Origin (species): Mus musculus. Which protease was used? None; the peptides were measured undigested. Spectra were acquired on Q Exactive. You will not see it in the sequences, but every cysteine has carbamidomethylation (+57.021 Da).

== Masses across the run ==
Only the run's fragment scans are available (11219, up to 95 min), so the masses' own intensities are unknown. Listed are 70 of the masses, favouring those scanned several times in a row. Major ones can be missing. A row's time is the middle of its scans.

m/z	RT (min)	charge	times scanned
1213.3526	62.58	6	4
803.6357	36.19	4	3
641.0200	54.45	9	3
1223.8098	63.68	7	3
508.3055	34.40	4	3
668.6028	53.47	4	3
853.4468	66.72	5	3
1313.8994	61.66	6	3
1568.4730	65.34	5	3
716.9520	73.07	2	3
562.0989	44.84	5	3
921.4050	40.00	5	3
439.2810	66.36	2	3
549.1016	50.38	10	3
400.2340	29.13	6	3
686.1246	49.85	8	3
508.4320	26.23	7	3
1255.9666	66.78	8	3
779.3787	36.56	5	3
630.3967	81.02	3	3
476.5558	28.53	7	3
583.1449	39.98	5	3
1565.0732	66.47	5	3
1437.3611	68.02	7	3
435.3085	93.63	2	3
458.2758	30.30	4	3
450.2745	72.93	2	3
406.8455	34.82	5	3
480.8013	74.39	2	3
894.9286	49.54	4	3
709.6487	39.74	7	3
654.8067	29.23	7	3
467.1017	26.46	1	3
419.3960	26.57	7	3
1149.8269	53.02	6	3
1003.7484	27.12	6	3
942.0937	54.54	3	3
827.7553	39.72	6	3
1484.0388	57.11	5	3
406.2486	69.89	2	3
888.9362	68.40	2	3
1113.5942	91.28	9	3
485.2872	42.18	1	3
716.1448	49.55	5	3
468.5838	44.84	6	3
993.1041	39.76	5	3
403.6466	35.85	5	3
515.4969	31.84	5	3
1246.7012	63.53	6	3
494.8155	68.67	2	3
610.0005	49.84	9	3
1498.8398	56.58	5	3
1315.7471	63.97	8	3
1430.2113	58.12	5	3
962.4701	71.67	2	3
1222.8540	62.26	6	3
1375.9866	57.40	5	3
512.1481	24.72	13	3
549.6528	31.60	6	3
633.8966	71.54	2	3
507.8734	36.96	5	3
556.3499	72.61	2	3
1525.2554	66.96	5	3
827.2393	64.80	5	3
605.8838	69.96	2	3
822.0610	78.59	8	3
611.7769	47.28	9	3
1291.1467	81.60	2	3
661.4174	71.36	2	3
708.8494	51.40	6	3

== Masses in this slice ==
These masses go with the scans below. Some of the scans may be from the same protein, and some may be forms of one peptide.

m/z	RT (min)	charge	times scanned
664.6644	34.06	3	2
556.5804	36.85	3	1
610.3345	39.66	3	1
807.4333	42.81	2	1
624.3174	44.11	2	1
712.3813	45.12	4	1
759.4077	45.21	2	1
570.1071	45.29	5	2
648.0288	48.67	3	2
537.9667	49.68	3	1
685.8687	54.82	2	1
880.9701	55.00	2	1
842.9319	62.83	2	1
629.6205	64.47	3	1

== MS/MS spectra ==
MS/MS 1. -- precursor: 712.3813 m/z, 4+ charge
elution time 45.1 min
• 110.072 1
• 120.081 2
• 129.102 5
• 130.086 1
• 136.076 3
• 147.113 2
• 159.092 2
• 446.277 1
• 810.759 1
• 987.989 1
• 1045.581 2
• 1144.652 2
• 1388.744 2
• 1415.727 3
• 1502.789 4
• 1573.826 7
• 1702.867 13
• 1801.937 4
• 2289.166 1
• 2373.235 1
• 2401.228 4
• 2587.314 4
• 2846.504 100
Putative peptide: RELPGRKYAPGYNAEVGDKWIWLK
Chance of being right: 0.90
From: NADH dehydrogenase [ubiquinone] 1 alpha subcomplex subunit 10, mitochondrial (Ndufa10, Q99LC3)
Fragment ions: 2846.50 is precursor | 1702.87 is b15 | 1573.83 is b14 | 129.10 is y1-H2O | 1502.79 is b13 | 2587.31 is b22 | 2401.23 is b21 | 1801.94 is b16 | 136.08 is immonium Y | 1045.58 is y8 | 147.11 is y1 | 1388.74 is b12 | 1144.65 is y9 | 159.09 is immonium W | 130.09 is y1-NH3 | 2373.24 is a21 | 446.28 is y3

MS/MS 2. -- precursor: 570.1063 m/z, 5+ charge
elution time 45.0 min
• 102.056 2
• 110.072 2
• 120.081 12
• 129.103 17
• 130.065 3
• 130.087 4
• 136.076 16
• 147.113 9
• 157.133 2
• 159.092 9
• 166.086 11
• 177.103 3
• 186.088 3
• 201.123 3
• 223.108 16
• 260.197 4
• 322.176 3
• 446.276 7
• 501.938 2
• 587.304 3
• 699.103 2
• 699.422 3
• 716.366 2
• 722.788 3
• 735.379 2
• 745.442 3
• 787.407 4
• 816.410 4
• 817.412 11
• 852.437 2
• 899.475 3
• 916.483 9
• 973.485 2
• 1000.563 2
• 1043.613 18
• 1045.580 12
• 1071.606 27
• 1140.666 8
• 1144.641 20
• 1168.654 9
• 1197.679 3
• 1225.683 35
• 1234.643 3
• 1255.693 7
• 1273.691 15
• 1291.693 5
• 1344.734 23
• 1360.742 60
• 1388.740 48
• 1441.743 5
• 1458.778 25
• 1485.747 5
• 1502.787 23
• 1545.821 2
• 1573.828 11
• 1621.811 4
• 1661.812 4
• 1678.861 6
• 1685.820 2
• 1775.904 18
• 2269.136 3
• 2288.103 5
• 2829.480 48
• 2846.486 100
The same neutral mass as scan 1, at another charge and at about the same time. The peaks in common include scan 1's b12, b13, b14, y1, y3, y8 and y9.
Putative peptide: RELPGRKYAPGYNAEVGDKWIWLK
Chance of being right: 0.99
From: NADH dehydrogenase [ubiquinone] 1 alpha subcomplex subunit 10, mitochondrial (Ndufa10, Q99LC3)
Fragment ions: 1360.74 is a12 | 1388.74 is b12 | 1225.68 is b11 | 1071.61 is b9 | 1458.78 is y12 | 1344.73 is y11 | 1502.79 is b13 | 1144.64 is y9 | 1043.61 is a9 | 1775.90 is y15 | 129.10 is y1-H2O | 136.08 is immonium Y | 1273.69 is y10 | 1045.58 is y8 | 1573.83 is b14 | 159.09 is immonium W | 1168.65 is b10 | 147.11 is y1 | 1140.67 is a10 | 446.28 is y3 | 1255.69 is y10-H2O | 1678.86 is y14 | 1485.75 is b13-NH3 | 1441.74 is y12-NH3 | 787.41 is b14(2+) | 130.09 is y1-NH3 | 260.20 is y2 | 1661.81 is y14-NH3 | 745.44 is y5 | 1197.68 is a11 | 186.09 is int. NA | 102.06 is immonium E | 1000.56 is b8 | 1685.82 is b15-NH3 | 1545.82 is a14

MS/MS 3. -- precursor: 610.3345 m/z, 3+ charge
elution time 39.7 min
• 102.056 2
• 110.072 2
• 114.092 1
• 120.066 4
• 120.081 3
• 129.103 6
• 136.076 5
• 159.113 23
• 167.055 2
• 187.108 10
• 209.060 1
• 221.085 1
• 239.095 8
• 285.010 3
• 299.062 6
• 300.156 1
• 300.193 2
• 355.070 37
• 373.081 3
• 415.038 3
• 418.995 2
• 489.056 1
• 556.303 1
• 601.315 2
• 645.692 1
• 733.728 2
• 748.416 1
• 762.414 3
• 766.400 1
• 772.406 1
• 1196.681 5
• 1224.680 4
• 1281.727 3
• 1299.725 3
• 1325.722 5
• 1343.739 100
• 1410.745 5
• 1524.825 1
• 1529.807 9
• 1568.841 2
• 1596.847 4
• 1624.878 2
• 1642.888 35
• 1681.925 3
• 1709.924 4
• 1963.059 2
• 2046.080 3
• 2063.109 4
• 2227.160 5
Putative peptide: SVIADPRGNTLGRGTTIT
Chance of being right: 0.90
From: Endoplasmin (Hsp90b1, P08113)
Fragment ions: 1343.74 is y13 | 1642.89 is y16 | 159.11 is a2 | 187.11 is b2 | 1529.81 is y15 | 1325.72 is y13-H2O | 1709.92 is b17 | 120.07 is y1 | 1596.85 is b16 | 300.19 is b3 | 1624.88 is y16-H2O | 102.06 is y1-H2O | 300.16 is int. IAD

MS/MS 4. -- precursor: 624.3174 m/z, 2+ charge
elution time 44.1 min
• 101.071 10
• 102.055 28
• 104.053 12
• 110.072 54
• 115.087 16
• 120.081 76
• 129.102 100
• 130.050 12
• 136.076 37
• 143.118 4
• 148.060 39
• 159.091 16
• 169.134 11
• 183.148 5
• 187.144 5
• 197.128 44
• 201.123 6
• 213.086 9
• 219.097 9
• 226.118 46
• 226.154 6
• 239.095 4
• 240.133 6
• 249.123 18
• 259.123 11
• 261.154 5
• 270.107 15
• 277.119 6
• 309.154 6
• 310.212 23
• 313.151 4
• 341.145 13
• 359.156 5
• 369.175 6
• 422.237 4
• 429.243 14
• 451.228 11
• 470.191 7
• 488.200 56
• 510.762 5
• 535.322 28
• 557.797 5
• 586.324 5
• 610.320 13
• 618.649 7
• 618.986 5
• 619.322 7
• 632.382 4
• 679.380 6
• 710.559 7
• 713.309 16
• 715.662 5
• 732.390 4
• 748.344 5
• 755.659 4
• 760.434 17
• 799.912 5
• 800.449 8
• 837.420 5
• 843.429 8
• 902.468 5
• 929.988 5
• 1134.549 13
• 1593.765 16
Putative peptide: PVIPQPQPDGAE
Chance of being right: 0.99
From: Alpha-2-HS-glycoprotein (AHSG, P12763, Bos taurus), a common contaminant
Fragment ions: 488.20 is y5 | 197.13 is b2 | 148.06 is y1 | 535.32 is b5 | 102.06 is immonium E | 310.21 is b3 | 760.43 is b7 | 713.31 is y7 | 270.11 is int. PDG | 341.15 is int. QPD | 130.05 is y1-H2O | 451.23 is int. PQPQ | 169.13 is a2 | 101.07 is immonium Q | 219.10 is y2 | 470.19 is y5-H2O | 632.38 is b6

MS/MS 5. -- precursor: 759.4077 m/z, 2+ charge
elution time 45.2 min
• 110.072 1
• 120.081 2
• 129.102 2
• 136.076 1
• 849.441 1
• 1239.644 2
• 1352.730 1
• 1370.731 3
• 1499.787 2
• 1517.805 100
Putative peptide: [+42.0106]-AATRVQPSTREIF
Chance of being right: 0.90
From: Aldehyde dehydrogenase family 16 member A1 (Aldh16a1, Q571I9)
Fragment ions: 1517.81 is precursor | 1239.64 is b11 | 120.08 is immonium F | 1352.73 is b12 | 849.44 is y7

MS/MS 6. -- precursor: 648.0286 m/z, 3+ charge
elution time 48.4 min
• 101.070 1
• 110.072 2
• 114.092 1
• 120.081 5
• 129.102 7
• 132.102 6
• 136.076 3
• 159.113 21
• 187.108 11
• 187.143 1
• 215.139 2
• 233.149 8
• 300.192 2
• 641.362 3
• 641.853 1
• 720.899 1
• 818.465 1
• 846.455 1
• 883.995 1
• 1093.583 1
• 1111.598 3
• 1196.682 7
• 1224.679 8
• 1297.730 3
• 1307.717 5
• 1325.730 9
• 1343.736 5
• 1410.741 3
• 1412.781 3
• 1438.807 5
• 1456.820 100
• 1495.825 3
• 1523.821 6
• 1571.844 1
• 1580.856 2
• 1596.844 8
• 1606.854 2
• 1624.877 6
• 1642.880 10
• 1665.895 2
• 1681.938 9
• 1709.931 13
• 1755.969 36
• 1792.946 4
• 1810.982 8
Against scan 3, the neutral mass is about 113.08 Da heavier. The peaks in common include scan 3's b2, b3, b16 and b17. Shifted by that mass: that scan's y1 to 233.15 (y2 here), y13 to 1456.82 (y14 here), y15 to 1642.88 (y16 here), y16 to 1755.97 (y17 here).
Putative peptide: SVIADPRGNTLGRGTTITL
Chance of being right: 0.99
From: Endoplasmin (Hsp90b1, P08113)
Fragment ions: 1456.82 is y14 | 1755.97 is y17 | 159.11 is a2 | 1709.93 is b17 | 187.11 is b2 | 1642.88 is y16 | 1681.94 is a17 | 1810.98 is b18 | 1596.84 is b16 | 233.15 is y2 | 1624.88 is y16-H2O | 132.10 is y1 | 1438.81 is y14-H2O | 300.19 is b3 | 215.14 is y2-H2O | 1571.84 is y15 | 114.09 is y1-H2O | 818.47 is y8 | 846.46 is b17-H2O(2+)

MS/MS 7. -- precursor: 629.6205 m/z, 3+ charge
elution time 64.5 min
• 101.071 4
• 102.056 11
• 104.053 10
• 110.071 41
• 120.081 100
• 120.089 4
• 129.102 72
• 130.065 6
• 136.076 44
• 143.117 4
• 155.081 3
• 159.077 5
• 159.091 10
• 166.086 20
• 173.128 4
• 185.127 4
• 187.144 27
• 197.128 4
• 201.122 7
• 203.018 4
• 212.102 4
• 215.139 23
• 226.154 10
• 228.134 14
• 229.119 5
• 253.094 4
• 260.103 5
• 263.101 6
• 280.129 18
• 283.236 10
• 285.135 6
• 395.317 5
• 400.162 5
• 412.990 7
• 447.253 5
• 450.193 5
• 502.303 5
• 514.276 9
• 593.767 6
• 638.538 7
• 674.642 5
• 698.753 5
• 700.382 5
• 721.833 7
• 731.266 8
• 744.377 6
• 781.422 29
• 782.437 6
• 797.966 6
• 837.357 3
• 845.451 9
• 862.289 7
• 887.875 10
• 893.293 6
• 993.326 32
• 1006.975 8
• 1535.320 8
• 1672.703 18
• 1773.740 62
Putative peptide: ITDDFHDMMPKYLNF
Chance of being right: 0.90
From: Endoplasmin (Hsp90b1, P08113)
Fragment ions: 120.08 is immonium F | 136.08 is immonium Y | 110.07 is immonium H | 781.42 is y6 | 187.14 is a2 | 215.14 is b2 | 166.09 is y1 | 1672.70 is y13 | 280.13 is y2 | 228.13 is int. LN | 104.05 is immonium M | 226.15 is int. PK | 721.83 is y11(2+) | 285.14 is int. FH | 263.10 is y2-NH3 | 502.30 is int. PKYL | 400.16 is int. DFH | 197.13 is b2-H2O | 253.09 is int. HD

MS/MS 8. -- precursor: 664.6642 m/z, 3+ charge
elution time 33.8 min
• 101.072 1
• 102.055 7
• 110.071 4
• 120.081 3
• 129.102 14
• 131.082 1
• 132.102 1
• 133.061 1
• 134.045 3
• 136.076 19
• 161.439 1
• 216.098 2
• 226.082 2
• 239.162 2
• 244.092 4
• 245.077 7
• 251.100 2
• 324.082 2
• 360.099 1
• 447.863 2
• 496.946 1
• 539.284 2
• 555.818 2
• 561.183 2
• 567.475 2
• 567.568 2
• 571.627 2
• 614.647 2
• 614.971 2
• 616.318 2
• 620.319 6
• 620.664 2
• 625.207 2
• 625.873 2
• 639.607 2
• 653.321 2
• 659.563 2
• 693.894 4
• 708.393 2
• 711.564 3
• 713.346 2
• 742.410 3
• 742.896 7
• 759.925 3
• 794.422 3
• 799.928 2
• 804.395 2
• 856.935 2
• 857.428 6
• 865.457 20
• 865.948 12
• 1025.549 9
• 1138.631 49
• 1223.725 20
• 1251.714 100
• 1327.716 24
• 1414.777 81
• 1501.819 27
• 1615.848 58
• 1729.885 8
Putative peptide: IRTSRPENAIIYSNNED
Chance of being right: 0.99
From: Transketolase (Tkt, P40142)
Fragment ions: 1251.71 is b11 | 1414.78 is b12 | 1615.85 is b14 | 1138.63 is b10 | 1501.82 is b13 | 865.46 is b15(2+) | 1223.73 is a11 | 136.08 is immonium Y | 1025.55 is b9 | 1729.89 is b15 | 102.06 is immonium E | 245.08 is y2-H2O | 742.90 is b13-NH3(2+) | 244.09 is int. EN | 742.41 is b13-H2O(2+) | 134.05 is y1 | 216.10 is int. EN-CO | 856.94 is b15-NH3(2+) | 561.18 is y5-NH3 | 251.10 is int. YS | 226.08 is int. EN-H2O | 360.10 is y3-NH3

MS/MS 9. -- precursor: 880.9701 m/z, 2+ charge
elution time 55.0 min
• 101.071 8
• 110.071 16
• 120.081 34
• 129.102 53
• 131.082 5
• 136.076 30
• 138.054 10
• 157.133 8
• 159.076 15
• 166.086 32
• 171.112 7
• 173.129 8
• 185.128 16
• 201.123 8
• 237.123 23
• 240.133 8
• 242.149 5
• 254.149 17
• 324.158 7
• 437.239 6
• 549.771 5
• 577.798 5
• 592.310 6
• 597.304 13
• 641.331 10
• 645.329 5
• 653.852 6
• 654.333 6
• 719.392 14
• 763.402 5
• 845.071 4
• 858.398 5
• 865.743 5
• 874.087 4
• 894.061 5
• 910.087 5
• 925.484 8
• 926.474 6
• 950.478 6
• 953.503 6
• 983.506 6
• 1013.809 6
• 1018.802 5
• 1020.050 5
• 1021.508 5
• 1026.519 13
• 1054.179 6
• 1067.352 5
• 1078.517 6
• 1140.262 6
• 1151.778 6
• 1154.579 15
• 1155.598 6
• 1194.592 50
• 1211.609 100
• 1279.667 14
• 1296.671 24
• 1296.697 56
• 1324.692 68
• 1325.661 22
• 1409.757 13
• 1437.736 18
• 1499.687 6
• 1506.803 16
Putative peptide: LAENGRLGNTQGIISAF
Chance of being right: 0.99
From: ATP synthase peripheral stalk subunit OSCP, mitochondrial (Atp5po, Q9DB20)
Fragment ions: 1211.61 is b12 | 1324.69 is b13 | 1296.70 is a13 | 1194.59 is b12-NH3 | 120.08 is immonium F | 166.09 is y1 | 237.12 is y2 | 1506.80 is b15-H2O | 185.13 is b2 | 1154.58 is b11 | 159.08 is int. SA | 719.39 is b14(2+) | 597.30 is b12-H2O(2+) | 1026.52 is b10 | 641.33 is b6 | 173.13 is int. IS-CO | 925.48 is b9 | 101.07 is immonium Q | 201.12 is int. IS | 157.13 is a2 | 324.16 is y3 | 171.11 is int. LG | 654.33 is b13-NH3(2+) | 950.48 is y9 | 653.85 is b13-H2O(2+) | 437.24 is y4 | 131.08 is int. SA-CO | 577.80 is b11(2+)

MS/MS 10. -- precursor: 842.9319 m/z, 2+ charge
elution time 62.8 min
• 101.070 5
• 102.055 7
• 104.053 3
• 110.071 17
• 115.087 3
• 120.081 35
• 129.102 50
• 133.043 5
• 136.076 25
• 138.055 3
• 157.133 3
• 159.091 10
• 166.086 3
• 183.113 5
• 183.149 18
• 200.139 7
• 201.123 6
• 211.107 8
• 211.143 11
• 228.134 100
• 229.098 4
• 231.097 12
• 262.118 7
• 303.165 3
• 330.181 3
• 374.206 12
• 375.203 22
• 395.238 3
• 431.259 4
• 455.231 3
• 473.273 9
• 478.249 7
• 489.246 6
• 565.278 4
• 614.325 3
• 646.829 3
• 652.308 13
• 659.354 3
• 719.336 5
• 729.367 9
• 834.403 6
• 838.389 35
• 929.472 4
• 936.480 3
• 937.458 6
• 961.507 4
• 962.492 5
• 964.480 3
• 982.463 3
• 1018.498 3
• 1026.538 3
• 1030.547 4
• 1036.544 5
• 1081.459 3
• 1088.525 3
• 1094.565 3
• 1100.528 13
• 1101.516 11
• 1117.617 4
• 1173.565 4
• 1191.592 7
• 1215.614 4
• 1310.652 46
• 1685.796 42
Putative peptide: INFPIYVWSSKTET
Chance of being right: 0.99
From: Endoplasmin (Hsp90b1, P08113)
Fragment ions: 228.13 is b2 | 1310.65 is y11 | 120.08 is immonium F | 838.39 is y7 | 136.08 is immonium Y | 375.20 is b3 | 183.15 is int. PI-CO | 652.31 is y6 | 1100.53 is y9 | 374.21 is int. PIY | 231.10 is y2-H2O | 211.14 is int. PI | 159.09 is immonium W | 473.27 is int. PIYV | 729.37 is y12(2+) | 211.11 is b2-NH3 | 200.14 is a2 | 478.25 is y4 | 262.12 is int. NF | 102.06 is y1-H2O | 937.46 is y8 | 489.25 is int. WSSK | 834.40 is precursor-NH3(2+) | 565.28 is y5 | 659.35 is b11-H2O(2+) | 646.83 is y11-H2O(2+) | 303.17 is int. SSK | 455.23 is b4-NH3

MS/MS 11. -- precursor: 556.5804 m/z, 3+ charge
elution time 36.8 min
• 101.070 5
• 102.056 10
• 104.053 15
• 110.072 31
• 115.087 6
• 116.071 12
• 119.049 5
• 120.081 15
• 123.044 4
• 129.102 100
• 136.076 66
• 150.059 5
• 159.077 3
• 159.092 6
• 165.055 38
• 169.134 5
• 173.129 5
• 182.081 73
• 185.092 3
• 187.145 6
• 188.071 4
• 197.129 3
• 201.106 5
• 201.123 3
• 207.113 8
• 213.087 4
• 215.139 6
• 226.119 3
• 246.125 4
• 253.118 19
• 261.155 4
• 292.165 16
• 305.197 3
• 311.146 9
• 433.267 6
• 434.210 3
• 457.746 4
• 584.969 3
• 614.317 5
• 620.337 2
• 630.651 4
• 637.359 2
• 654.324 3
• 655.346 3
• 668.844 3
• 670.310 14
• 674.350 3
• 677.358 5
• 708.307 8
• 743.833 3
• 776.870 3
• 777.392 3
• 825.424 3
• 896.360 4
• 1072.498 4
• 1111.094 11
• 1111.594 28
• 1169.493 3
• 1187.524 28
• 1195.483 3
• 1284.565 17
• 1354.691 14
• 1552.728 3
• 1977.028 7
Putative peptide: YKSFSKESDDPMAY
Chance of being right: 0.90
From: Endoplasmin (Hsp90b1, P08113)
Fragment ions: 182.08 is y1 | 136.08 is immonium Y | 1187.52 is b10 | 253.12 is y2 | 1284.57 is b11 | 292.17 is b2 | 104.05 is immonium M | 120.08 is immonium F | 102.06 is immonium E | 708.31 is b12(2+) | 1072.50 is b9 | 743.83 is b13(2+)

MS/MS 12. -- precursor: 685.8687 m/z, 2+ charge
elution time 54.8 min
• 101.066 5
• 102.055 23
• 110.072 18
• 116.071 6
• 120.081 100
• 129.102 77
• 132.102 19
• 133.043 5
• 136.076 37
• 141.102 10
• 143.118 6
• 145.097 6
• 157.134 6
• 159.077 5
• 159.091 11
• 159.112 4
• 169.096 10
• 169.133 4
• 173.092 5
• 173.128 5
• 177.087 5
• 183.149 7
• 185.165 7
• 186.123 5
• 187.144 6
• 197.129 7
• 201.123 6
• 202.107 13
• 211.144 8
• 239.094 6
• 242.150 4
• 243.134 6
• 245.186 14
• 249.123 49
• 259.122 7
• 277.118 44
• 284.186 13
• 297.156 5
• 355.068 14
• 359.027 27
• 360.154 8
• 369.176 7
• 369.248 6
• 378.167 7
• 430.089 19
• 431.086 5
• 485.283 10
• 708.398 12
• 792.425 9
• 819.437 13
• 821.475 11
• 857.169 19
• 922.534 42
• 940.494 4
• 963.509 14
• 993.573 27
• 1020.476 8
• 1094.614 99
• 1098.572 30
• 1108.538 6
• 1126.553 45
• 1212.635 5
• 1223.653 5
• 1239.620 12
Putative peptide: FETATLRSGYLL
Chance of being right: 0.99
From: Endoplasmin (Hsp90b1, P08113)
Fragment ions: 120.08 is immonium F | 1094.61 is y10 | 249.12 is a2 | 1126.55 is b10 | 277.12 is b2 | 922.53 is y8 | 136.08 is immonium Y | 993.57 is y9 | 102.06 is immonium E | 132.10 is y1 | 245.19 is y2 | 819.44 is b7 | 1239.62 is b11 | 708.40 is y6 | 360.15 is b3-H2O | 378.17 is b3 | 1108.54 is b10-H2O | 145.10 is int. TA-CO | 1223.65 is y11 | 173.09 is int. TA

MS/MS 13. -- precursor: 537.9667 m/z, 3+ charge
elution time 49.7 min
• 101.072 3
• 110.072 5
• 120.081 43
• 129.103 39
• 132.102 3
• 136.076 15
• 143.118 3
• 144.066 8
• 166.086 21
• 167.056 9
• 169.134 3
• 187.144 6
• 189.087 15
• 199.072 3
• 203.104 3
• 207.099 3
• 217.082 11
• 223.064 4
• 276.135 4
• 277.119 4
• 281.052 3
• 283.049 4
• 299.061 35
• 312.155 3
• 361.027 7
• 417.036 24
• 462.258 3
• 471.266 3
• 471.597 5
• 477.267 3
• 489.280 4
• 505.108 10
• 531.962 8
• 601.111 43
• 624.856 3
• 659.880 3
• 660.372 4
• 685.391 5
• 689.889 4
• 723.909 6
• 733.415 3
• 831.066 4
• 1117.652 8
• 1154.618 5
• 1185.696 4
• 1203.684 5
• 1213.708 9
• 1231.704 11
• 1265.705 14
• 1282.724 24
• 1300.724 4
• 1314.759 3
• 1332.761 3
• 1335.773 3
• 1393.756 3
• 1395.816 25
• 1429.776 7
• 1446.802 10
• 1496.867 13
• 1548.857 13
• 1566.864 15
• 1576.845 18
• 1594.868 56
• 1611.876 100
Putative peptide: DTIKNLVRKYSQF
Chance of being right: 0.99
From: Endoplasmin (Hsp90b1, P08113)
Fragment ions: 120.08 is immonium F | 1395.82 is y11 | 1282.72 is y10 | 166.09 is y1 | 136.08 is immonium Y | 189.09 is a2 | 1265.71 is y10-NH3 | 1496.87 is y12 | 1231.70 is b10 | 217.08 is b2 | 1446.80 is b12 | 1213.71 is b10-H2O | 531.96 is precursor-H2O(3+) | 1429.78 is b12-NH3 | 723.91 is b12(2+) | 685.39 is b6 | 1154.62 is y9 | 276.14 is y2-H2O | 277.12 is y2-NH3 | 689.89 is y11-NH3(2+) | 1300.72 is b11-H2O | 312.16 is b3-H2O | 659.88 is b11(2+) | 101.07 is immonium Q | 199.07 is b2-H2O

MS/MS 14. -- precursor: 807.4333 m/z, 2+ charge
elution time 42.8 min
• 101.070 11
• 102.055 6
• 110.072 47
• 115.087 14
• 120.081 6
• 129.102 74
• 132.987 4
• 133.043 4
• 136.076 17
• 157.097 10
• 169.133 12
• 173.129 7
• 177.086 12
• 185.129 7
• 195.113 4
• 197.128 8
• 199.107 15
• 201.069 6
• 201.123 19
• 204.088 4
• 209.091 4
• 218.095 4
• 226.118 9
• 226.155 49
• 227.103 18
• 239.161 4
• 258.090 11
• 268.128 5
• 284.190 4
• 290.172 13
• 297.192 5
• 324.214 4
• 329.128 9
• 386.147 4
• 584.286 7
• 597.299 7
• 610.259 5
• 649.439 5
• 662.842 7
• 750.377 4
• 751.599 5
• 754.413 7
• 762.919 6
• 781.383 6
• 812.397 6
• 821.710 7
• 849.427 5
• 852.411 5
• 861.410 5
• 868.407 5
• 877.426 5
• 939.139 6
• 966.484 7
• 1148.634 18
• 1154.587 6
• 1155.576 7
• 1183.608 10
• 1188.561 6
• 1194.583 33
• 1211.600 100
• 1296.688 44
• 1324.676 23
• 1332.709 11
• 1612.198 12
Relative to scan 9, this peptide measures about 147.07 Da lighter. Recurring here: that scan's b2, b11, b12 and b13. Moved by the same mass: scan 9's y3 to 177.09 (y2 here), y4 to 290.17 (y3 here).
Putative peptide: LAENGRLGNTQGIISA
Chance of being right: 0.90
From: ATP synthase peripheral stalk subunit OSCP, mitochondrial (Atp5po, Q9DB20)
Fragment ions: 1211.60 is b12 | 1194.58 is b12-NH3 | 1324.68 is b13 | 290.17 is y3 | 177.09 is y2 | 101.07 is immonium Q | 1183.61 is a12 | 185.13 is b2 | 597.30 is b12-H2O(2+) | 662.84 is b13(2+) | 754.41 is b7 | 762.92 is b15(2+) | 1154.59 is b11 | 102.06 is immonium E

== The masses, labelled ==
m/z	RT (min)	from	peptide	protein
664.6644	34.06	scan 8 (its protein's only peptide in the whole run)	IRTSRPENAIIYSNNED	Tkt (rests on one peptide)
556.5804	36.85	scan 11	YKSFSKESDDPMAY	Hsp90b1
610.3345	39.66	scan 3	SVIADPRGNTLGRGTTIT	Hsp90b1
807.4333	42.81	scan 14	LAENGRLGNTQGIISA	Atp5po
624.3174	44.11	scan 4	PVIPQPQPDGAE	AHSG of Bos taurus, a contaminant
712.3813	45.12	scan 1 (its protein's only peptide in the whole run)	RELPGRKYAPGYNAEVGDKWIWLK	Ndufa10 (rests on one peptide)
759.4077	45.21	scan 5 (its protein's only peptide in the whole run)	[+42.0106]-AATRVQPSTREIF	Aldh16a1 (rests on one peptide)
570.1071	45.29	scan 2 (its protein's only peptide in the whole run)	RELPGRKYAPGYNAEVGDKWIWLK	Ndufa10 (rests on one peptide)
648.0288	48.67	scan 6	SVIADPRGNTLGRGTTITL	Hsp90b1
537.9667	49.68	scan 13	DTIKNLVRKYSQF	Hsp90b1
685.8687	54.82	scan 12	FETATLRSGYLL	Hsp90b1
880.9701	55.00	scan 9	LAENGRLGNTQGIISAF	Atp5po
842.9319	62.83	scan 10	INFPIYVWSSKTET	Hsp90b1
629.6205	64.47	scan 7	ITDDFHDMMPKYLNF	Hsp90b1

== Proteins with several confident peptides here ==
- Scans 3, 6, 7, 10, 11, 12 and 13: 7 peptides of Endoplasmin (Hsp90b1, P08113). These scans cover residues 231-249, 262-288, 359-372, 418-432 and 718-729 of its 802 residues.
- Scans 9 and 14: 2 peptides of ATP synthase peripheral stalk subunit OSCP, mitochondrial (Atp5po, Q9DB20). These scans cover residues 112-128 of its 213 residues.